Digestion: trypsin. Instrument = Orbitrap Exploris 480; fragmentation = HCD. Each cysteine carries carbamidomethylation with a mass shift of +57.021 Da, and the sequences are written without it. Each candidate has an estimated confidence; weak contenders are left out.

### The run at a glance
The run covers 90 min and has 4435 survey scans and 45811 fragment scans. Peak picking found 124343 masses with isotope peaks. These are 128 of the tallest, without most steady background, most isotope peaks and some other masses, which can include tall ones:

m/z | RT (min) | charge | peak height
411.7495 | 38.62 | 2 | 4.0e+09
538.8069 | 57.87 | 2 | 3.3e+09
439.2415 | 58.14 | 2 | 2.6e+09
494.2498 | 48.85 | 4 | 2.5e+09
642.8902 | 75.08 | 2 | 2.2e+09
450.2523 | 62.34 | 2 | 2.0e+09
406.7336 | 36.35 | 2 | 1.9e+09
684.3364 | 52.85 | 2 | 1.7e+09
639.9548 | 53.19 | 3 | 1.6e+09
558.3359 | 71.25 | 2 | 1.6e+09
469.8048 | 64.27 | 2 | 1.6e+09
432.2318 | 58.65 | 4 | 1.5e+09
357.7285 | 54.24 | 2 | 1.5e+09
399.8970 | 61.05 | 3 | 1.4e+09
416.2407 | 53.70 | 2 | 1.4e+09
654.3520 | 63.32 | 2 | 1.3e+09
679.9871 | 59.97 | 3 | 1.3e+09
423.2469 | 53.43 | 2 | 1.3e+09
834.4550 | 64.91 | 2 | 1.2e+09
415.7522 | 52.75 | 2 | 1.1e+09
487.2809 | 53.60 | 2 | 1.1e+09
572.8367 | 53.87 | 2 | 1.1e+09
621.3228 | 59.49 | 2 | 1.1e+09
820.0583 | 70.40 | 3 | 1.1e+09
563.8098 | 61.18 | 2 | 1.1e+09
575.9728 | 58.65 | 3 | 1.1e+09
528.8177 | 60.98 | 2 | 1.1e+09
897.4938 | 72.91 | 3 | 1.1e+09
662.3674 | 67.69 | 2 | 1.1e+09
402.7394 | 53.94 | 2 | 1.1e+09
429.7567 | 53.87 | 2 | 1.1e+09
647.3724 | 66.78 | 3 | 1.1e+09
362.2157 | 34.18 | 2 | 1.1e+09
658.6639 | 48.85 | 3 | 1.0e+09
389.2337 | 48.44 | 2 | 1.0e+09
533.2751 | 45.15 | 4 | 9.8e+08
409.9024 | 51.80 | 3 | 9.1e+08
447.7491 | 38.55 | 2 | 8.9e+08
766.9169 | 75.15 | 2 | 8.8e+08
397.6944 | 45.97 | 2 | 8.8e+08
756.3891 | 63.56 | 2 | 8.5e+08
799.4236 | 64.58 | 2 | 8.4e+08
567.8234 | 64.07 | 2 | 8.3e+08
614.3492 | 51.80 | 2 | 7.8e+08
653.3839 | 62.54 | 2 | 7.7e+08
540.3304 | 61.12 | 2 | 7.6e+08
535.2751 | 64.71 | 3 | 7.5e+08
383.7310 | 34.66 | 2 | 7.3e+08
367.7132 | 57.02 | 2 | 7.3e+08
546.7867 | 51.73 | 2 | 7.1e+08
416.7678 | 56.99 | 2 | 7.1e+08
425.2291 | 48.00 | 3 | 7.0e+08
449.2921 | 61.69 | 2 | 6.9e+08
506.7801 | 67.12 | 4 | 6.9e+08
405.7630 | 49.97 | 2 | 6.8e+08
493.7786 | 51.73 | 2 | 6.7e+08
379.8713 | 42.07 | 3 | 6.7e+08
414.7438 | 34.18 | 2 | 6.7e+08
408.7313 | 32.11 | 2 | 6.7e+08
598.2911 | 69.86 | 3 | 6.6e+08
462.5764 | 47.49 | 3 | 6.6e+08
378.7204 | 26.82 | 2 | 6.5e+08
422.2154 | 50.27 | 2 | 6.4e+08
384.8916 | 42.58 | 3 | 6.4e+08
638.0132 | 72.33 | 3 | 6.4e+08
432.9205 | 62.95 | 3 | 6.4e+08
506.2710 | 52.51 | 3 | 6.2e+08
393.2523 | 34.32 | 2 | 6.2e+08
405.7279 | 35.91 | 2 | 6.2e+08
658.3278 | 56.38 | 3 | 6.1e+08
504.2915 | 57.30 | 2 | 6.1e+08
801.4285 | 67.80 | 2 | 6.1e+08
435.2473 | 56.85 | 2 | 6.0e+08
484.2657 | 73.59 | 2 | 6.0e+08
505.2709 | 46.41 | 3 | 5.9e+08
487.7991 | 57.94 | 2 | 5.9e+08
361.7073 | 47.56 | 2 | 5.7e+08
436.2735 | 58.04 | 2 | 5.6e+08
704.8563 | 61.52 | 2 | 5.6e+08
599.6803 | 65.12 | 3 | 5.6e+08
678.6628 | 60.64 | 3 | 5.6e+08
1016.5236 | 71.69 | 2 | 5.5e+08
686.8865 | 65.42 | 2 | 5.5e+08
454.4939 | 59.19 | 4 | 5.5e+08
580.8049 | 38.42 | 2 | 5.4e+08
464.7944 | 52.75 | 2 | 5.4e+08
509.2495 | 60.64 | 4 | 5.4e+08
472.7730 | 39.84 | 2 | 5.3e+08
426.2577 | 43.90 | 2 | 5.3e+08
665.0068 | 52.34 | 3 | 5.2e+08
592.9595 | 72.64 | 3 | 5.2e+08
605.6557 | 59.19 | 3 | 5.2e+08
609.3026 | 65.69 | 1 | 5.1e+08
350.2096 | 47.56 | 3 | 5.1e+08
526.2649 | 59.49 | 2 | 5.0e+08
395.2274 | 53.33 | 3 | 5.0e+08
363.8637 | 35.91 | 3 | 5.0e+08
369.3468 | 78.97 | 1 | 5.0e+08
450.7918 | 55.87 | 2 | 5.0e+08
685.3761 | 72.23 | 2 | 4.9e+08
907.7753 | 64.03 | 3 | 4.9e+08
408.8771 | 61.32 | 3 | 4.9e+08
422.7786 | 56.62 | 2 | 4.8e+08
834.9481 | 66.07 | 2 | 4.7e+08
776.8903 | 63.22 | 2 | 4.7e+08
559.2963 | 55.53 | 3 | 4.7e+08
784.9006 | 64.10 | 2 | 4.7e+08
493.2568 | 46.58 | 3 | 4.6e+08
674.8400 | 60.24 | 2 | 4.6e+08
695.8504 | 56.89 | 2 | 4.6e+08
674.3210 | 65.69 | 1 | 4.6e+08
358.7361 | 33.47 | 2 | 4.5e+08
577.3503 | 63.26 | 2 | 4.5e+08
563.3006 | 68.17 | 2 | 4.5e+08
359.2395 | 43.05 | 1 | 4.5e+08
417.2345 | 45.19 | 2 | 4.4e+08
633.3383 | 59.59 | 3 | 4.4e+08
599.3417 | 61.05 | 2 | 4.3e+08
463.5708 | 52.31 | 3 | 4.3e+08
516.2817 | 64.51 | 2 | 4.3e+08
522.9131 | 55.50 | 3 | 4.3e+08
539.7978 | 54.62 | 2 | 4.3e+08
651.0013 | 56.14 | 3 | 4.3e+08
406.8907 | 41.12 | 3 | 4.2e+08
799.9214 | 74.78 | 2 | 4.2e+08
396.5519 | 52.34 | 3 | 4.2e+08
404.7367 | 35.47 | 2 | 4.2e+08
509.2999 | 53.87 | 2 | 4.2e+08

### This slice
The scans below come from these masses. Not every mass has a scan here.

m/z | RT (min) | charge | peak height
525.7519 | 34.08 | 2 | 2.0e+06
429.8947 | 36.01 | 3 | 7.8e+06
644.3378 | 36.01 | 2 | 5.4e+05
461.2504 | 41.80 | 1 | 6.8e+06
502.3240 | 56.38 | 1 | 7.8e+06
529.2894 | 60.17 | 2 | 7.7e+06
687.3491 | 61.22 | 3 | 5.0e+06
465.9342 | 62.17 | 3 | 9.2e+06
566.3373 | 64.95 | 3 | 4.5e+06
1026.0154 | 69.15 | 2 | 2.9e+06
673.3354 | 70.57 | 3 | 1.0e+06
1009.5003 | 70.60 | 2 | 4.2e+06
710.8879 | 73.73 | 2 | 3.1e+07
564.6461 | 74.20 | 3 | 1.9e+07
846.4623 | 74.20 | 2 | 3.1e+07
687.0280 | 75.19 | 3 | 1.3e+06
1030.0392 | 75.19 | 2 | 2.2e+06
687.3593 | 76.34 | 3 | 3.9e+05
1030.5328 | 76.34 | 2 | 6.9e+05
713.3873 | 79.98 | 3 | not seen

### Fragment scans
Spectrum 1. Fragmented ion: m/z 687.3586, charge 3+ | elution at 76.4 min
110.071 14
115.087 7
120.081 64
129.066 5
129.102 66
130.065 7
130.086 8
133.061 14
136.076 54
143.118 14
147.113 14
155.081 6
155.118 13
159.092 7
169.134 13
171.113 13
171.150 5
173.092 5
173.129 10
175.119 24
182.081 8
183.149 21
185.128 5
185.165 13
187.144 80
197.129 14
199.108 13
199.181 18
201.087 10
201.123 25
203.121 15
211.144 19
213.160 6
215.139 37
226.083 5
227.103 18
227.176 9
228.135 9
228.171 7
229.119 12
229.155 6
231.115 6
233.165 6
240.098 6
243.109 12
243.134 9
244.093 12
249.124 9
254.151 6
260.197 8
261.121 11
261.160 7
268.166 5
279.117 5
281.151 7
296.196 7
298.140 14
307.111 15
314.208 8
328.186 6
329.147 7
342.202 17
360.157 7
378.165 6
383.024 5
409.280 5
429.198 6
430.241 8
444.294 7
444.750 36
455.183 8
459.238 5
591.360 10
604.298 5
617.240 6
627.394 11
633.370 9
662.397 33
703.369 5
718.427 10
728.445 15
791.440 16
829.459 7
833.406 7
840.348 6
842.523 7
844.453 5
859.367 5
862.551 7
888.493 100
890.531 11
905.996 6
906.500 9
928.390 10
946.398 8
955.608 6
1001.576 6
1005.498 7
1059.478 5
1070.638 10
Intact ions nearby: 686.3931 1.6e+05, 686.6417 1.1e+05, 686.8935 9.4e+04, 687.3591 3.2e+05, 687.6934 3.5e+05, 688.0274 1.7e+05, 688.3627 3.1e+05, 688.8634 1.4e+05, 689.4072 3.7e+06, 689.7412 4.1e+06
Matched peaks: 175.119 is y1, 444.294 is y4, 591.360 is y5, 662.397 is y6, 791.440 is y7, 888.493 is y8, 444.750 is y8(2+), 1001.576 is y9, 243.134 is b2, 859.367 is b8, 946.398 is b9, 1059.478 is b10, 928.390 is b9-H2O, 215.139 is a2, 296.196 is SLL-H2O internal, 298.140 is PEA internal, 314.208 is SLL internal, 120.081 is imm F
Peptide: LEN[+0.9840]GESLDSLLPEAFAVVR
Certainty: highly likely, 90%
Next best: none

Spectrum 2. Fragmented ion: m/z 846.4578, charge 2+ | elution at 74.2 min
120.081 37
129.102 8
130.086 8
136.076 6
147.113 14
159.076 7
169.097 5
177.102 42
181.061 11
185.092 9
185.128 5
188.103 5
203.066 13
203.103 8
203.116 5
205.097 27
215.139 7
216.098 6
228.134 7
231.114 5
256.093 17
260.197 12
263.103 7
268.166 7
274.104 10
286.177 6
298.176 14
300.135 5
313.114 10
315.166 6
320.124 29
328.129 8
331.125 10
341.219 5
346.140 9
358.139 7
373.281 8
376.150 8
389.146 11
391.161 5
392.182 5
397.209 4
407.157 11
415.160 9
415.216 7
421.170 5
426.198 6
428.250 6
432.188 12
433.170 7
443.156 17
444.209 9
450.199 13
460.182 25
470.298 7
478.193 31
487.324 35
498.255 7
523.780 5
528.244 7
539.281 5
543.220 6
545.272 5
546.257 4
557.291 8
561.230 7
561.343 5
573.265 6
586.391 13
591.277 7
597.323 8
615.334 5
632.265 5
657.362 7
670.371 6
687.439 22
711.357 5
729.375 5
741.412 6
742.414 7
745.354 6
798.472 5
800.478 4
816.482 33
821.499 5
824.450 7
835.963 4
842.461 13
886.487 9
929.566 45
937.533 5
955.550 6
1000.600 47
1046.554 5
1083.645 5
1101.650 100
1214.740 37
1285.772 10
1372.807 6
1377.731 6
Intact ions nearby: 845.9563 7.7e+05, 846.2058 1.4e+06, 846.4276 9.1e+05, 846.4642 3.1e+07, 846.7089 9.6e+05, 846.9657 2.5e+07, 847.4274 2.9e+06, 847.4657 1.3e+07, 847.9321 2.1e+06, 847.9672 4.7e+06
Matched peaks: 147.113 is y1, 260.197 is y2, 373.281 is y3, 487.324 is y4, 586.391 is y5, 687.439 is y6, 816.482 is y7, 929.566 is y8, 1000.600 is y9, 1101.650 is y10, 1214.740 is y11, 1285.772 is y12, 1372.807 is y13, 205.097 is b2, 320.124 is b3, 407.157 is b4, 478.193 is b5, 591.277 is b6, 129.102 is y1-H2O, 130.086 is y1-NH3, 470.298 is y4-NH3, 798.472 is y7-H2O, 1083.645 is y10-H2O, 389.146 is b4-H2O, 460.182 is b5-H2O, 573.265 is b6-H2O, 745.354 is b8-H2O, 177.102 is a2, 450.199 is a5, 159.076 is SA internal, 185.128 is AI internal, 203.066 is DS internal, 215.139 is IT internal, 228.134 is NL internal, 256.093 is DSA-H2O internal, 263.103 is FD internal, 268.166 is AIT-H2O internal, 274.104 is DSA internal, 286.177 is AIT internal, 315.166 is TVN internal, 341.219 is NLL internal, 415.216 is TAIE internal, 421.170 is FDSA internal, 428.250 is TVNL internal, 444.209 is ETVN internal, 120.081 is imm F
Peptide: GFDSAITAIETVNLLK
Certainty: highly likely, 90%
Next best: none

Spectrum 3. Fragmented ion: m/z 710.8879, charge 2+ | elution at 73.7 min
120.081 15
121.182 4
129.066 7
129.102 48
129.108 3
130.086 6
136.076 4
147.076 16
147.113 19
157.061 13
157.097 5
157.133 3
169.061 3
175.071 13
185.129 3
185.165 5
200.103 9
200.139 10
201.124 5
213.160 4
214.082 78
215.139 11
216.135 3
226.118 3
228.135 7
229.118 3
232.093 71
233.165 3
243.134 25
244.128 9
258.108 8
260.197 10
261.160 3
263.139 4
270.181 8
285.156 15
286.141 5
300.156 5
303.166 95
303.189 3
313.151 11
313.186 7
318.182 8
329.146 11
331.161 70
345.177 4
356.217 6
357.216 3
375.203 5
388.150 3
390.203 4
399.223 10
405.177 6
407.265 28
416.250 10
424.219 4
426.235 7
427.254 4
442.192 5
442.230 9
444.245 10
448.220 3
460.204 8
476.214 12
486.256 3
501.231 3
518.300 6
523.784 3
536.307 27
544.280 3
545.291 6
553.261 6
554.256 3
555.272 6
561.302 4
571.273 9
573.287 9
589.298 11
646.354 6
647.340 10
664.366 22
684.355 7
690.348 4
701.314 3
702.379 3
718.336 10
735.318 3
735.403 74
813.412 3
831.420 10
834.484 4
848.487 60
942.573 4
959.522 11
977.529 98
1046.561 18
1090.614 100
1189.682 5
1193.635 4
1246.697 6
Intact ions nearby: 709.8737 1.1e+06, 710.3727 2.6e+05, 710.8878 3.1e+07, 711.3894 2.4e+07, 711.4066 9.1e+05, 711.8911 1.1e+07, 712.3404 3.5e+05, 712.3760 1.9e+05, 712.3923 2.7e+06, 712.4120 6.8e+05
Matched peaks: 147.113 is y1, 260.197 is y2, 407.265 is y3, 536.307 is y4, 664.366 is y5, 735.403 is y6, 848.487 is y7, 977.529 is y8, 1090.614 is y9, 1189.682 is y10, 1246.697 is y11, 175.071 is b2, 232.093 is b3, 331.161 is b4, 444.245 is b5, 573.287 is b6, 129.102 is y1-H2O, 130.086 is y1-NH3, 518.300 is y4-H2O, 646.354 is y5-H2O, 647.340 is y5-NH3, 959.522 is y8-H2O, 157.061 is b2-H2O, 214.082 is b3-H2O, 313.151 is b4-H2O, 426.235 is b5-H2O, 555.272 is b6-H2O, 147.076 is a2, 303.166 is a4, 416.250 is a5, 545.291 is a6, 702.379 is precursor-NH3(2+), 157.097 is GV internal, 157.133 is IA-CO internal, 185.129 is IA internal, 185.165 is VI-CO internal, 200.103 is AQ internal, 213.160 is VI internal, 215.139 is IE-CO internal, 226.118 is SGV-H2O internal, 233.165 is FL-CO internal, 243.134 is IE internal, 244.128 is SGV internal, 258.108 is QE internal, 261.160 is FL internal, 270.181 is GVI internal, 313.186 is IAQ internal, 329.146 is AQE internal, 356.217 is IEI internal, 357.216 is SGVI internal, 390.203 is EFL internal, 399.223 is GVIE internal, 405.177 is QEF internal, 427.254 is IEIA internal, 442.230 is EIAQ internal, 476.214 is AQEF internal, 120.081 is imm F
Peptide: SSGVIEIAQEFLK
Certainty: almost certain, 99%
Next best: none

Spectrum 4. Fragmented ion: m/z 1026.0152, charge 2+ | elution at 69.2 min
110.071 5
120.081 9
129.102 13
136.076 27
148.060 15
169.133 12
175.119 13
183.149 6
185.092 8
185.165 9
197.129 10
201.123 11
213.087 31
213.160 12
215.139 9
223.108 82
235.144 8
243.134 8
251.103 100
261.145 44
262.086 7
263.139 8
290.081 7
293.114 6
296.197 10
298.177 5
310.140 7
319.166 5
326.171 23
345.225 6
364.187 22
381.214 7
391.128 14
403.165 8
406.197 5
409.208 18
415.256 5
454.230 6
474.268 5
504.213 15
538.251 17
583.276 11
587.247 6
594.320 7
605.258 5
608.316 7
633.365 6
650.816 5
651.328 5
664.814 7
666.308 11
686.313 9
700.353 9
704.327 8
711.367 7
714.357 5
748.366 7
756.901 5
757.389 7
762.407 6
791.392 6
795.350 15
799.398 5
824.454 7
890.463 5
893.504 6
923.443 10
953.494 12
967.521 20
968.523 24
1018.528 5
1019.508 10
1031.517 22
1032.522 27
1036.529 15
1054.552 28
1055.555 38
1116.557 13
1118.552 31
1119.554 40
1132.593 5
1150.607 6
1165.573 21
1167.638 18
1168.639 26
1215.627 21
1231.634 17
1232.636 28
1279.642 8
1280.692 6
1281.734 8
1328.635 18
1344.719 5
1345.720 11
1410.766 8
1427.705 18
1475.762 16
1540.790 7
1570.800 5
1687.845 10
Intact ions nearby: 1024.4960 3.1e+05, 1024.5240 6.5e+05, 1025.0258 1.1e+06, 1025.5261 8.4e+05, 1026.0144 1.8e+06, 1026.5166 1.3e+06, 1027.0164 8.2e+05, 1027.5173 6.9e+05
Matched peaks: 148.060 is y1, 261.145 is y2, 893.504 is y7, 1150.607 is y9, 1279.642 is y10, 1475.762 is y12, 1687.845 is y14, 251.103 is b2, 364.187 is b3, 700.353 is b12(2+), 243.134 is y2-H2O, 1132.593 is y9-H2O, 223.108 is a2, 310.140 is PDP internal, 326.171 is LPD internal, 406.197 is LEY internal, 409.208 is PDPV internal, 454.230 is PVEQ internal, 538.251 is PDPVE internal, 583.276 is PVEQE internal, 666.308 is PDPVEQ internal, 711.367 is PVEQEK internal, 136.076 is imm Y
Peptide: SYLPDPVEQEKLEYVLE
Certainty: almost certain, 99%
Next best: none

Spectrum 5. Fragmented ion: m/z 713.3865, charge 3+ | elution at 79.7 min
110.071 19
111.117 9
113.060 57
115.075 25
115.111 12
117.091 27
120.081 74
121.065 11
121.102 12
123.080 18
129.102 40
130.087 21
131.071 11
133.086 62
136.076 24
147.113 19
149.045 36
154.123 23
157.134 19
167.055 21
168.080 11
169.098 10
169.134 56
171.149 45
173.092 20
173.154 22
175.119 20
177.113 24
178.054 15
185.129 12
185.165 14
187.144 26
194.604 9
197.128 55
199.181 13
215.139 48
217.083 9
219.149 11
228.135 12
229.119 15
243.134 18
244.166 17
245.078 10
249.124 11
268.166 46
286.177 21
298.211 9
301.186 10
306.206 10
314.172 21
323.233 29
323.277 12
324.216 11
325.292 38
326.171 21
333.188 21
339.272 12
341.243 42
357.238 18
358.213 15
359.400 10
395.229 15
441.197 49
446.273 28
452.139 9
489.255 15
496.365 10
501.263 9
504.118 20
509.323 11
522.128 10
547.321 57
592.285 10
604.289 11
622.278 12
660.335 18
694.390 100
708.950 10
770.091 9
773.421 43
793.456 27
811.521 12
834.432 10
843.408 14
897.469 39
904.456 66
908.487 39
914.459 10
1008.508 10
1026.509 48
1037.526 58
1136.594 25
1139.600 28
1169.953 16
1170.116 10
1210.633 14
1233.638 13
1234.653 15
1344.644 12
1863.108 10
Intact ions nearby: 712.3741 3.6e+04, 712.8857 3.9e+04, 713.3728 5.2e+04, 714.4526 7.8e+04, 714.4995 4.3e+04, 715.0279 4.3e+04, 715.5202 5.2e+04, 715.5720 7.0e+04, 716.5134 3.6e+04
Matched peaks: none made
Peptide: no peptide assigned

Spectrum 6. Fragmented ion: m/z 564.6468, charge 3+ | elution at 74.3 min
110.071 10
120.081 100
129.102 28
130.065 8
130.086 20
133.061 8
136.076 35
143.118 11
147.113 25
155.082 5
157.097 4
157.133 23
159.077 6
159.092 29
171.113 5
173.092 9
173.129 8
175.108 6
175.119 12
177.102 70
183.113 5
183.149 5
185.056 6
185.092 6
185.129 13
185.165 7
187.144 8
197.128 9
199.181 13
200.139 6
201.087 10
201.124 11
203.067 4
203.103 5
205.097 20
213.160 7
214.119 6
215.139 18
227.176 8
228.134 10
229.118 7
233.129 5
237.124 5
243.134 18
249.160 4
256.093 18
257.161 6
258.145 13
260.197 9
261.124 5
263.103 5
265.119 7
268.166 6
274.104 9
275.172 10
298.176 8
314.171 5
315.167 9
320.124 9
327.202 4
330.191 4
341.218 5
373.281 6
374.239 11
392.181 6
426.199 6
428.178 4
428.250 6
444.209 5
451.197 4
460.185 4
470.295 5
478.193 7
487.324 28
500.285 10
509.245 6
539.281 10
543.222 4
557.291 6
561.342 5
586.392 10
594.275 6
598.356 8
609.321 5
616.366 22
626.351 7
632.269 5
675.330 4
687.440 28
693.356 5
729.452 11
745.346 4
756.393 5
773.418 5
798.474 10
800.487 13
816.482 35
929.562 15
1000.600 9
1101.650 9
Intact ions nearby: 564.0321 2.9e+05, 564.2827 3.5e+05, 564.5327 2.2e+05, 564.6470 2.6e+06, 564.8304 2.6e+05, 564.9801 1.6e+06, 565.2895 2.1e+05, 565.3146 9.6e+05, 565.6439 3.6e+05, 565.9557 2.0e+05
The same neutral mass as scan 2, in a different charge state and at about the same time. Shared peaks include scan 2's y3, y4, y5, y6, y7, y8, y9 and y10.
Matched peaks: 147.113 is y1, 260.197 is y2, 373.281 is y3, 187.144 is y3(2+), 487.324 is y4, 586.392 is y5, 687.440 is y6, 816.482 is y7, 929.562 is y8, 1000.600 is y9, 1101.650 is y10, 205.097 is b2, 320.124 is b3, 478.193 is b5, 129.102 is y1-H2O, 130.086 is y1-NH3, 470.295 is y4-NH3, 798.474 is y7-H2O, 460.185 is b5-H2O, 745.346 is b8-H2O, 177.102 is a2, 256.093 is DSA-H2O internal, 274.104 is DSA internal, 314.171 is AIE internal, 315.167 is TVN internal, 327.202 is VNL internal, 341.218 is NLL internal, 428.250 is TVNL internal, 444.209 is ETVN internal, 120.081 is imm F
Peptide: GFDSAITAIETVNLLK
Certainty: almost certain, 99%
Next best: none

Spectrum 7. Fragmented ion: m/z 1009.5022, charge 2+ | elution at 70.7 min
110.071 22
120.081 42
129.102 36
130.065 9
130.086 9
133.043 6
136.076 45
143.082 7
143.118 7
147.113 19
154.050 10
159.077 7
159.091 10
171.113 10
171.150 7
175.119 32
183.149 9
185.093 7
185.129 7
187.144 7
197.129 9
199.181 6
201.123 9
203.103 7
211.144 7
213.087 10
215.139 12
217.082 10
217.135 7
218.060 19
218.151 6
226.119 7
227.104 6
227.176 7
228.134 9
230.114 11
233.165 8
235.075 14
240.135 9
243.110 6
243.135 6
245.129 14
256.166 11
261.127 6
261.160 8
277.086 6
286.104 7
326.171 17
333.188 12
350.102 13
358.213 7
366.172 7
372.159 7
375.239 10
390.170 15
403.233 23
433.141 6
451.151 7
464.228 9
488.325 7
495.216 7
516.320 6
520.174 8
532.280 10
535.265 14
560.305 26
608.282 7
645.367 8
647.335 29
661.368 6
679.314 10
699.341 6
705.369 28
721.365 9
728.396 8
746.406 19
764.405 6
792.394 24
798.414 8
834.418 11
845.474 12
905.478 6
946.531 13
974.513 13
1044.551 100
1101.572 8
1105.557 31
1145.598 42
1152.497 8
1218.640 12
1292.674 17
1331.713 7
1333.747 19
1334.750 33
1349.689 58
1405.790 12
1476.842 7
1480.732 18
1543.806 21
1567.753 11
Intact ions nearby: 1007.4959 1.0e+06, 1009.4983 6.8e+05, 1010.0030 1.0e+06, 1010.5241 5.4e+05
Matched peaks: 147.113 is y1, 218.151 is y2, 560.305 is y6, 647.335 is y7, 746.406 is y8, 845.474 is y9, 974.513 is y10, 1105.557 is y11, 1218.640 is y12, 1543.806 is y15, 218.060 is b2, 129.102 is y1-H2O, 130.086 is y1-NH3, 201.123 is y2-NH3, 358.213 is y4-H2O, 728.396 is y8-H2O, 133.043 is imm C(cam)
Peptide: GCLGSPDLIMEVVSPSSAAK
Certainty: almost certain, 99%
Next best: none

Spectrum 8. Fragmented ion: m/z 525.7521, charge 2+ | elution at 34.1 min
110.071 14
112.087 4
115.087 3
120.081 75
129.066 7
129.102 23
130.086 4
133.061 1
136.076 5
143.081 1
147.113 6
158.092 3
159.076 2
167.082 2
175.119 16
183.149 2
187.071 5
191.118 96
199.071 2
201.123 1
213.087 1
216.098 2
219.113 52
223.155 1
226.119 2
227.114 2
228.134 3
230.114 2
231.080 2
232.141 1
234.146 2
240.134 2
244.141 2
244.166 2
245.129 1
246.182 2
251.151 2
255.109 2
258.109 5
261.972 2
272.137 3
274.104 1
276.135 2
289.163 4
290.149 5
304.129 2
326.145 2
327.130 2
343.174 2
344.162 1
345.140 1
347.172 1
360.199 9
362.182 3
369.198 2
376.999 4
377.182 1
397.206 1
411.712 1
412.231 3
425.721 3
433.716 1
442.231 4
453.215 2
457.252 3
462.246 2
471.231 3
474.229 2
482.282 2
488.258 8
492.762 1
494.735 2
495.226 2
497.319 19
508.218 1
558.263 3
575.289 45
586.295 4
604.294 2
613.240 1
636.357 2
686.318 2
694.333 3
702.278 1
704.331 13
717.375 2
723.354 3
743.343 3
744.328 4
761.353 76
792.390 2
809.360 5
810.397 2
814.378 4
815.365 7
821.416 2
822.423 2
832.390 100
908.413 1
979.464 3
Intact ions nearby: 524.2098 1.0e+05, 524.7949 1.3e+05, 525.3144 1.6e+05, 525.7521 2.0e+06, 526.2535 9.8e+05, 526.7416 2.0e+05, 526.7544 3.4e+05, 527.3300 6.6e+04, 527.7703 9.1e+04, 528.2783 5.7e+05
Matched peaks: 175.119 is y1, 289.163 is y2, 360.199 is y3, 488.258 is y4, 575.289 is y5, 704.331 is y6, 761.353 is y7, 832.390 is y8, 979.464 is y9, 219.113 is b2, 290.149 is b3, 347.172 is b4, 158.092 is y1-NH3, 343.174 is y3-NH3, 471.231 is y4-NH3, 558.263 is y5-NH3, 686.318 is y6-H2O, 743.343 is y7-H2O, 814.378 is y8-H2O, 815.365 is y8-NH3, 272.137 is b3-H2O, 744.328 is b8-H2O, 191.118 is a2, 129.066 is AG internal, 159.076 is GE-CO internal, 187.071 is GE internal, 216.098 is SQ internal, 258.109 is AGE internal, 274.104 is GES internal, 276.135 is FAG internal, 327.130 is ESQ-H2O internal, 345.140 is ESQ internal, 112.087 is imm R-NH3, 120.081 is imm F
Peptide: AFAGESQANR
Certainty: almost certain, 99%
Next best: none

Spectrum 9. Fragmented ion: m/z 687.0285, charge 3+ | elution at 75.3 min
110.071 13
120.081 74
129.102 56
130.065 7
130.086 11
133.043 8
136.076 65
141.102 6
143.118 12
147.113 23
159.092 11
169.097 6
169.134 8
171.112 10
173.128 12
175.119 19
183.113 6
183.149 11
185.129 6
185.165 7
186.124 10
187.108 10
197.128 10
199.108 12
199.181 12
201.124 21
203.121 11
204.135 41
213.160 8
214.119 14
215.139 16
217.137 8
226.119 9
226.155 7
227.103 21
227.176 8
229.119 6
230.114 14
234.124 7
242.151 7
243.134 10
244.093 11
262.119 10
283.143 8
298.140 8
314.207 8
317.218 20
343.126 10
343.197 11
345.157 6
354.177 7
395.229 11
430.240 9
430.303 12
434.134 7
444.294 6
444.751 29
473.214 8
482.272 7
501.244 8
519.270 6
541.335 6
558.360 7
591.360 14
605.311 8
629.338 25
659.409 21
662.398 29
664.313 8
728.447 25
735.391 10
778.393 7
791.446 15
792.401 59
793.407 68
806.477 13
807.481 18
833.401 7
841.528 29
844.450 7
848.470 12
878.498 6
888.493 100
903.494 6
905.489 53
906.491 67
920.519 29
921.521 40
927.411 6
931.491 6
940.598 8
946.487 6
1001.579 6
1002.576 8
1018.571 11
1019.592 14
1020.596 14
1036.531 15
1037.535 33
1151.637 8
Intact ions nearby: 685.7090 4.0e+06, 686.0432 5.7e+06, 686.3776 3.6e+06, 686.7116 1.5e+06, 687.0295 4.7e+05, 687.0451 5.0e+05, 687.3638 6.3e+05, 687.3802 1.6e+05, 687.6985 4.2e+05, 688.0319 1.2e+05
Compared with scan 1, the neutral mass is about 0.99 Da lighter. Recurring here: that scan's y1, y4, y5, y6, y7, y8, y8(2+) and y9.
Matched peaks: 175.119 is y1, 444.294 is y4, 591.360 is y5, 662.398 is y6, 791.446 is y7, 888.493 is y8, 444.751 is y8(2+), 1001.579 is y9, 243.134 is b2, 927.411 is b9-H2O, 215.139 is a2, 120.081 is imm F
Peptide: LENGESLDSLLPEAFAVVR
Certainty: highly likely, 90%
Next best: none
Likely co-fragmented peptide: KPQGAFYIMVNFTQLLGK/3 at m/z 685.71, with 147.113 is y1, 204.135 is y2, 226.155 is b2, 317.218 is y3, 430.303 is y4, 482.272 is b5, 558.360 is y5, 629.338 is b6, 659.409 is y6, 792.401 is b7, 806.477 is y7, 905.489 is b8, 920.519 is y8, 1019.592 is y9, 1036.531 is b9

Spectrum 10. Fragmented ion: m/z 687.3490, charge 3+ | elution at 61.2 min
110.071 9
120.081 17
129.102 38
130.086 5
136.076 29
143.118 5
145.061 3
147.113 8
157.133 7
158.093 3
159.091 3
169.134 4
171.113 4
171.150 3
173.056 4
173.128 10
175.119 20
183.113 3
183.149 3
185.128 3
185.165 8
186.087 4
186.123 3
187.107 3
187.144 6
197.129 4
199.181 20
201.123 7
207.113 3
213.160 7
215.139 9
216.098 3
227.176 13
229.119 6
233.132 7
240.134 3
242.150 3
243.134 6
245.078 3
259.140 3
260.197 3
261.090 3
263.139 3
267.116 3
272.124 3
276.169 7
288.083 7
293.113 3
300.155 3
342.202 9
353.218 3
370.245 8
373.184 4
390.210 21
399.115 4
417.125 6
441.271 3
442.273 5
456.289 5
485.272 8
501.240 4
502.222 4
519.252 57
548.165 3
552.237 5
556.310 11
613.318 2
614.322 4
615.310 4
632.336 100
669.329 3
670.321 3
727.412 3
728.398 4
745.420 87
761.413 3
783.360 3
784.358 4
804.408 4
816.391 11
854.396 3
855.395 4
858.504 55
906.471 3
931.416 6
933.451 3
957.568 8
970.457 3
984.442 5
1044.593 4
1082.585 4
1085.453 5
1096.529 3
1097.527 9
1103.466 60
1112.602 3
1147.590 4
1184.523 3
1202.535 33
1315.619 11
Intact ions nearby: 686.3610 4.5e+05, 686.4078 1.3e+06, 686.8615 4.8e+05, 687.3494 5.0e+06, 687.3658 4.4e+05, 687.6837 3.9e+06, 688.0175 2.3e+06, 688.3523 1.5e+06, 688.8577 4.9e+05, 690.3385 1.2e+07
Matched peaks: 175.119 is y1, 276.169 is y2, 390.210 is y3, 519.252 is y4, 632.336 is y5, 745.420 is y6, 858.504 is y7, 957.568 is y8, 370.245 is b3, 485.272 is b4, 556.310 is b5, 816.391 is b7, 931.416 is b8, 1103.466 is b10, 552.237 is b10(2+), 1202.535 is b11, 1315.619 is b12, 158.093 is y1-NH3, 259.140 is y2-NH3, 373.184 is y3-NH3, 501.240 is y4-H2O, 502.222 is y4-NH3, 614.322 is y5-H2O, 615.310 is y5-NH3, 727.412 is y6-H2O, 728.398 is y6-NH3, 1112.602 is y10-NH3, 240.134 is b2-NH3, 120.081 is b2-H2O(2+), 353.218 is b3-NH3, 670.321 is b6-NH3, 1085.453 is b10-H2O, 1184.523 is b11-H2O, 145.061 is DG-CO internal, 173.056 is DG internal, 185.165 is VL-CO internal, 199.181 is LL-CO internal, 201.123 is ID-CO internal, 213.160 is VL internal, 215.139 is LE-CO internal, 216.098 is NT internal, 227.176 is LL internal, 229.119 is ID internal, 242.150 is QI internal, 243.134 is LE internal, 245.078 is ED internal, 261.090 is ME internal, 272.124 is GDV internal, 288.083 is DGD internal, 300.155 is IDA internal, 417.125 is EDGD internal, 441.271 is DVLL internal
Peptide: KQIDAMEDGDVLLLENTR
Certainty: almost certain, 99%
Next best: none

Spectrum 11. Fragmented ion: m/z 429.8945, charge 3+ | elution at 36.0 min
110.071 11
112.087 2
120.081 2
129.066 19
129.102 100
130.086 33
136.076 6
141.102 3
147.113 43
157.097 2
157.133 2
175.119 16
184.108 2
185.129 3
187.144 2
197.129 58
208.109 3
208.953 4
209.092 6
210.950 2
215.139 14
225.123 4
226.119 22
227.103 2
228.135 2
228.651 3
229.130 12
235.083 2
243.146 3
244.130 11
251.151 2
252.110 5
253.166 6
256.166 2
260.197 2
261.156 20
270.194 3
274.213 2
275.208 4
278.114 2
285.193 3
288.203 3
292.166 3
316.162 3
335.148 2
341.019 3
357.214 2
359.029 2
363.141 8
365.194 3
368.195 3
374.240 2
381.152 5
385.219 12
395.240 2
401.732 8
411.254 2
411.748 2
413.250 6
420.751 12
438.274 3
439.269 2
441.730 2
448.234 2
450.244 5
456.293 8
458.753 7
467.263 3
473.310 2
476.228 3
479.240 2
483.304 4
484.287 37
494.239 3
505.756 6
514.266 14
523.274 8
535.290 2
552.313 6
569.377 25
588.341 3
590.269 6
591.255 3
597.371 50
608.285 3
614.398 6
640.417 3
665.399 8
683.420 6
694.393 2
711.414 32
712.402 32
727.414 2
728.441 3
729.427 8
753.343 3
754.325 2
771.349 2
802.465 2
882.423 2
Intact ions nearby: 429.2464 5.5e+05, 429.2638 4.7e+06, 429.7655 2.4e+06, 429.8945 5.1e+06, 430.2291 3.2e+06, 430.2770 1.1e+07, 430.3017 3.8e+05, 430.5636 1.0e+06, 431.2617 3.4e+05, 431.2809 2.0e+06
Matched peaks: 147.113 is y1, 275.208 is y2, 438.274 is y3, 552.313 is y4, 665.399 is y5, 401.732 is y6(2+), 458.753 is y7(2+), 523.274 is y8(2+), 129.102 is y1-H2O, 130.086 is y1-NH3, 535.290 is y4-NH3, 450.244 is y7-NH3(2+), 514.266 is y8-H2O(2+), 225.123 is b2-H2O, 215.139 is a2, 363.141 is ENH-H2O internal, 365.194 is NHL internal, 381.152 is ENH internal, 479.240 is NHLN internal, 494.239 is IENH internal, 110.071 is imm H, 136.076 is imm Y
Peptide: EIENHLNYKK
Certainty: almost certain, 99%
Next best: none
Likely co-fragmented peptide: LRDVINK/2 at m/z 429.26, with 261.156 is y2, 270.194 is b2, 374.240 is y3, 385.219 is b3, 473.310 is y4, 484.287 is b4, 597.371 is b5, 711.414 is b6

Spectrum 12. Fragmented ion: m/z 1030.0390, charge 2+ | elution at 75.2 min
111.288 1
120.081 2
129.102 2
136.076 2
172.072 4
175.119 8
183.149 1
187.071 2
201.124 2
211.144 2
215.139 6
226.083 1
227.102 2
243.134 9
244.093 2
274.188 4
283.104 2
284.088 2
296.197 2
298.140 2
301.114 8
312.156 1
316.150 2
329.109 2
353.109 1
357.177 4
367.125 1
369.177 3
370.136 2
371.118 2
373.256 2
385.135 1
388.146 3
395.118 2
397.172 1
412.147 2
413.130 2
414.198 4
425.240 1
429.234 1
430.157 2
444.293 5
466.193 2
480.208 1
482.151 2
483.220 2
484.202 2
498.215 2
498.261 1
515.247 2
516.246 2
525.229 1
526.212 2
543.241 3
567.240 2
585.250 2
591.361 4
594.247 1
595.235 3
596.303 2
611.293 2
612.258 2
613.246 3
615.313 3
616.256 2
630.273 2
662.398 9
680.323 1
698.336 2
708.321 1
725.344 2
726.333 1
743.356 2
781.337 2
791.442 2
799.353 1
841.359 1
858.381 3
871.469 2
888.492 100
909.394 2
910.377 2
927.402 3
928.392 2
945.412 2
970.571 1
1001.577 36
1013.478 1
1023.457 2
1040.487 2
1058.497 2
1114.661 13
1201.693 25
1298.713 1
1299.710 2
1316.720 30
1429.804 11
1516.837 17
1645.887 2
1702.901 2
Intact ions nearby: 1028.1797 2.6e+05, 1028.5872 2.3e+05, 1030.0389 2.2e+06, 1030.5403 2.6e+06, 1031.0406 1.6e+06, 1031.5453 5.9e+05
The same neutral mass as scan 9, in a different charge state and at about the same time. Recurring here: that scan's b2, y1, y4, y5, y6, y7, y8 and y9.
Matched peaks: 175.119 is y1, 274.188 is y2, 373.256 is y3, 444.293 is y4, 591.361 is y5, 662.398 is y6, 791.442 is y7, 888.492 is y8, 1001.577 is y9, 1114.661 is y10, 1201.693 is y11, 1316.720 is y12, 1429.804 is y13, 1516.837 is y14, 1645.887 is y15, 1702.901 is y16, 243.134 is b2, 357.177 is b3, 414.198 is b4, 543.241 is b5, 630.273 is b6, 743.356 is b7, 858.381 is b8, 945.412 is b9, 1058.497 is b10, 871.469 is y8-NH3, 1298.713 is y12-H2O, 397.172 is b4-NH3, 525.229 is b5-H2O, 526.212 is b5-NH3, 612.258 is b6-H2O, 613.246 is b6-NH3, 725.344 is b7-H2O, 726.333 is b7-NH3, 841.359 is b8-NH3, 927.402 is b9-H2O, 928.392 is b9-NH3, 1040.487 is b10-H2O, 215.139 is a2, 515.247 is a5, 172.072 is NG internal, 183.149 is LP-CO internal, 187.071 is GE internal, 201.124 is SL internal, 211.144 is LP internal, 226.083 is EN-H2O internal, 227.102 is PE internal, 244.093 is EN internal, 283.104 is ENG-H2O internal, 298.140 is PEA internal, 301.114 is ENG internal, 316.150 is SLD internal, 388.146 is NGES internal, 429.234 is LDSL internal, 430.157 is ENGE internal, 516.246 is PEAFA internal, 615.313 is PEAFAV internal, 120.081 is imm F, 1299.710 is y12-H2O isotope
Peptide: LENGESLDSLLPEAFAVVR
Certainty: almost certain, 99%
Next best: none

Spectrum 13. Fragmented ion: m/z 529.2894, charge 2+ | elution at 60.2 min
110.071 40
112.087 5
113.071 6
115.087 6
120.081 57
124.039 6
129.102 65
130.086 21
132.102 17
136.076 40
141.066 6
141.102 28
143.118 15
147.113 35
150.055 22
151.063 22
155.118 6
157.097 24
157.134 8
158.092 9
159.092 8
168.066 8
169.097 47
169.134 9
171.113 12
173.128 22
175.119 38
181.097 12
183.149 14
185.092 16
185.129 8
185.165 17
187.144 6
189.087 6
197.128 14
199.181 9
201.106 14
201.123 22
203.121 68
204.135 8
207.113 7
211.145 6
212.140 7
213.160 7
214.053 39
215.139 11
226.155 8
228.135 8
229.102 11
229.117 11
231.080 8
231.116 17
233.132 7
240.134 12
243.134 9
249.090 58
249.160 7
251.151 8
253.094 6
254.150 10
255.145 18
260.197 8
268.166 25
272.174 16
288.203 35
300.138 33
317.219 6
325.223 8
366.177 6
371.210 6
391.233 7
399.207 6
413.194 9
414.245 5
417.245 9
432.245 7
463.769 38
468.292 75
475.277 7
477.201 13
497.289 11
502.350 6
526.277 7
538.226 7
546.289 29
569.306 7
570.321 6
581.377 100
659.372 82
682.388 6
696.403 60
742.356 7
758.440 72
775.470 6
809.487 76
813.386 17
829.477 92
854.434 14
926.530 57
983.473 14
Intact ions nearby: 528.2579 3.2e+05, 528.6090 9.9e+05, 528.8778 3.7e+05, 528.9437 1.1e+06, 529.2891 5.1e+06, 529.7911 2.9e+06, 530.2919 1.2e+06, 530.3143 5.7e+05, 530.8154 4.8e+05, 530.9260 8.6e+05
Matched peaks: 175.119 is y1, 288.203 is y2, 417.245 is y3, 546.289 is y4, 659.372 is y5, 758.440 is y6, 829.477 is y7, 926.530 is y8, 463.769 is y8(2+), 229.102 is b2, 300.138 is b3, 399.207 is b4, 158.092 is y1-NH3, 371.210 is y6-NH3(2+), 201.106 is a2, 268.166 is PAV internal, 112.087 is imm R-NH3
Peptide: MPAVIEELR
Certainty: almost certain, 99%
Next best: none
Likely co-fragmented peptide: MVLGTVEGDLHDIGK/3 at m/z 528.61, with 147.113 is y1, 204.135 is y2, 231.116 is b2, 317.219 is y3, 432.245 is y4, 569.306 is y5, 682.388 is y6, 854.434 is y8, 983.473 is y9

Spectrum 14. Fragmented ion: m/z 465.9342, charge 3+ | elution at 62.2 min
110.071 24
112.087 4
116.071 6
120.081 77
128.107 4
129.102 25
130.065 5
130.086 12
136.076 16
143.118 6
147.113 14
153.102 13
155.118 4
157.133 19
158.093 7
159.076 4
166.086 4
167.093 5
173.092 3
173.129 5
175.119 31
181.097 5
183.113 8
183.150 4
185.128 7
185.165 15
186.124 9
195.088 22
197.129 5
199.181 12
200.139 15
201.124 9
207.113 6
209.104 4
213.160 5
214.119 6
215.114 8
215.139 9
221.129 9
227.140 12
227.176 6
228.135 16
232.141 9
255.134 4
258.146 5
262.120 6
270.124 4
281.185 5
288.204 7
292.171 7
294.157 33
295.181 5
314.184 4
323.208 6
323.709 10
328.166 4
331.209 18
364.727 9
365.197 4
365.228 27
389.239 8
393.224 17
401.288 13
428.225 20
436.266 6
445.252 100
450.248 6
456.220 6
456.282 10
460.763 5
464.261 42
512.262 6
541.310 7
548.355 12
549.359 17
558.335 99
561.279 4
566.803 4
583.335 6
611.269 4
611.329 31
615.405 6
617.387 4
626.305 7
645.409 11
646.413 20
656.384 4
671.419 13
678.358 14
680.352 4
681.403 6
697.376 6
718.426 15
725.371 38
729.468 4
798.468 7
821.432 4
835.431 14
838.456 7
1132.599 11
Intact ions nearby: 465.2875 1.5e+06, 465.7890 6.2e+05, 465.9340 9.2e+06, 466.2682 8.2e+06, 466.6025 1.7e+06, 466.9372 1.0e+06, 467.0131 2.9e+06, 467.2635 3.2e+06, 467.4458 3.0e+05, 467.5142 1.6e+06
Matched peaks: 175.119 is y1, 232.141 is y2, 331.209 is y3, 445.252 is y4, 558.335 is y5, 671.419 is y6, 195.088 is b2, 294.157 is b3, 393.224 is b4, 464.261 is b5, 611.329 is b6, 725.371 is b7, 838.456 is b8, 158.093 is y1-NH3, 215.114 is y2-NH3, 314.184 is y3-NH3, 428.225 is y4-NH3, 541.310 is y5-NH3, 821.432 is b8-NH3, 167.093 is a2, 365.228 is a4, 436.266 is a5, 583.335 is a6, 697.376 is a7, 186.124 is NV-CO internal, 199.181 is IL-CO internal, 200.139 is NI-CO internal, 214.119 is NV internal, 227.176 is IL internal, 228.135 is NI internal, 262.120 is FN internal, 110.071 is imm H, 112.087 is imm R-NH3, 120.081 is imm F
Peptide: GHVVAFNILNVGR
Certainty: almost certain, 99%
Next best: none

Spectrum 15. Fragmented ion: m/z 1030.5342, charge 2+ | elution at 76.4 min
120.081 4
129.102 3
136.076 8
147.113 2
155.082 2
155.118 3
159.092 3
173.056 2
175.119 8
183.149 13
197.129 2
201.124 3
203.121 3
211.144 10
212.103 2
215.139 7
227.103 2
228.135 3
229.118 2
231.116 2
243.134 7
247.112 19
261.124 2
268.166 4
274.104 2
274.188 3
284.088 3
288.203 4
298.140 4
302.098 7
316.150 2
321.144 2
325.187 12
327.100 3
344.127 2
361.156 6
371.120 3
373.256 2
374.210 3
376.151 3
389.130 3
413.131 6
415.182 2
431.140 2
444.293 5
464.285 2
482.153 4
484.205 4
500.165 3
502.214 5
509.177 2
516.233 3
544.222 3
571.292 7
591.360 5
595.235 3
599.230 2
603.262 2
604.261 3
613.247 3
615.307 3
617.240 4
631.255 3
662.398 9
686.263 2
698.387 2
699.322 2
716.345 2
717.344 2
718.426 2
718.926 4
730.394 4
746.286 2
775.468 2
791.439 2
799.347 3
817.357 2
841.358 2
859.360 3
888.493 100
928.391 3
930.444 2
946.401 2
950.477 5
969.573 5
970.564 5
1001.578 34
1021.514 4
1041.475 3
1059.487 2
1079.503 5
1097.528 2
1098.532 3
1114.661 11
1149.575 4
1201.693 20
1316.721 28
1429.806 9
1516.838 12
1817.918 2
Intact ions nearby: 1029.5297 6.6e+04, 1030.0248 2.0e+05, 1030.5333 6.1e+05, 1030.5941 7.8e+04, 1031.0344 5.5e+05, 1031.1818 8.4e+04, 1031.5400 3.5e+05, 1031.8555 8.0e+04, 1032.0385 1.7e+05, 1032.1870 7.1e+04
Same neutral mass as scan 1, at another charge and at about the same time. Recurring here: scan 1's b10, y1, y4, y5, y6, y7, y8 and y9.
Matched peaks: 175.119 is y1, 274.188 is y2, 373.256 is y3, 444.293 is y4, 591.360 is y5, 662.398 is y6, 791.439 is y7, 888.493 is y8, 1001.578 is y9, 1114.661 is y10, 1201.693 is y11, 1316.721 is y12, 1429.806 is y13, 1516.838 is y14, 1817.918 is y17, 243.134 is b2, 415.182 is b4, 544.222 is b5, 631.255 is b6, 859.360 is b8, 946.401 is b9, 1059.487 is b10, 613.247 is b6-H2O, 841.358 is b8-H2O, 928.391 is b9-H2O, 1041.475 is b10-H2O, 215.139 is a2, 516.233 is a5, 603.262 is a6, 173.056 is N[+0.9840]G internal, 183.149 is LP-CO internal, 201.124 is SL internal, 211.144 is LP internal, 227.103 is PE internal, 229.118 is LD internal, 274.104 is GES internal, 284.088 is EN[+0.9840]G-H2O internal, 298.140 is PEA internal, 302.098 is EN[+0.9840]G internal, 316.150 is SLD internal, 389.130 is N[+0.9840]GES internal, 431.140 is EN[+0.9840]GE internal, 120.081 is imm F
Peptide: LEN[+0.9840]GESLDSLLPEAFAVVR
Certainty: almost certain, 98%
Next best: none

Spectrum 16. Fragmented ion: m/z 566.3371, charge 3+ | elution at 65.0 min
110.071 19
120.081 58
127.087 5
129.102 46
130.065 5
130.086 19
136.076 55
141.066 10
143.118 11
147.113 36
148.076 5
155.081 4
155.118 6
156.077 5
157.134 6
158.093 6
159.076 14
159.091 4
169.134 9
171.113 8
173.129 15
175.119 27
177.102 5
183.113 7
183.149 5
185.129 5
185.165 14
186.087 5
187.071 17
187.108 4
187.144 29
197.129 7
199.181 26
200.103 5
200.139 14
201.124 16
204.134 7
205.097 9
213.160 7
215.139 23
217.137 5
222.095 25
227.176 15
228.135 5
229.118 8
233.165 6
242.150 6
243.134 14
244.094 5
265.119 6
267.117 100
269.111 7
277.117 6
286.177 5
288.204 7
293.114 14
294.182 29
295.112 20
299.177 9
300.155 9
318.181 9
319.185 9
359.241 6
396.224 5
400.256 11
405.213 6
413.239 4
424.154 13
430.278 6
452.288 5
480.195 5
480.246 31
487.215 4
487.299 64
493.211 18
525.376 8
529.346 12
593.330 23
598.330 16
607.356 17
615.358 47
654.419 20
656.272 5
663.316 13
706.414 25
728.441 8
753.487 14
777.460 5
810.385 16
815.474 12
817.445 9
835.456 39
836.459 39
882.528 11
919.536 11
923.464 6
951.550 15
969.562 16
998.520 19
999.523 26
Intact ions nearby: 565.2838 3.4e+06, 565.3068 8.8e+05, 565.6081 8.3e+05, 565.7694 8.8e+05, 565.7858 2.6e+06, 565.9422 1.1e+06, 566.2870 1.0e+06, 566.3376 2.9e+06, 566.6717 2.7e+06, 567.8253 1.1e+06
Matched peaks: 175.119 is y1, 288.204 is y2, 359.241 is y3, 430.278 is y4, 487.299 is y5, 615.358 is y6, 728.441 is y7, 815.474 is y8, 525.376 is b5, 654.419 is b6, 753.487 is b7, 882.528 is b8, 969.562 is b9, 158.093 is y1-NH3, 598.330 is y6-NH3, 951.550 is b9-H2O
Peptide: KGLLLEVESLQGAAIR
Certainty: almost certain, 99%
Next best: none
Likely co-fragmented peptide: MYELLGEFK/2 at m/z 565.28, with 147.113 is y1, 294.182 is y2, 295.112 is b2, 424.154 is b3, 480.246 is y4, 593.330 is y5, 706.414 is y6, 835.456 is y7, 998.520 is y8

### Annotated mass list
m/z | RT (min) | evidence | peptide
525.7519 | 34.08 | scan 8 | AFAGESQANR
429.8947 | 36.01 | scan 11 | EIENHLNYKK
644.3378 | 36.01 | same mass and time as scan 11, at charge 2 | EIENHLNYKK
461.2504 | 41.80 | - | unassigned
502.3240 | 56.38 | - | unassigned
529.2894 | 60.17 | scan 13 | MPAVIEELR
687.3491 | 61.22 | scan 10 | KQIDAMEDGDVLLLENTR
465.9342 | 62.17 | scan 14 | GHVVAFNILNVGR
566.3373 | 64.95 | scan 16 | KGLLLEVESLQGAAIR
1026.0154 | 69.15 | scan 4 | SYLPDPVEQEKLEYVLE
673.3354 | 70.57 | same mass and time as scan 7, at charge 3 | GCLGSPDLIMEVVSPSSAAK
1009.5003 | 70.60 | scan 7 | GCLGSPDLIMEVVSPSSAAK
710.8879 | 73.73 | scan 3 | SSGVIEIAQEFLK
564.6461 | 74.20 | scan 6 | GFDSAITAIETVNLLK
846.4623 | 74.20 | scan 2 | GFDSAITAIETVNLLK
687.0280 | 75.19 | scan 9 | LENGESLDSLLPEAFAVVR
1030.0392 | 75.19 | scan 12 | LENGESLDSLLPEAFAVVR
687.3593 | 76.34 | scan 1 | LEN[+0.9840]GESLDSLLPEAFAVVR
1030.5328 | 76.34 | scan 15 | LEN[+0.9840]GESLDSLLPEAFAVVR
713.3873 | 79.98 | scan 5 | unassigned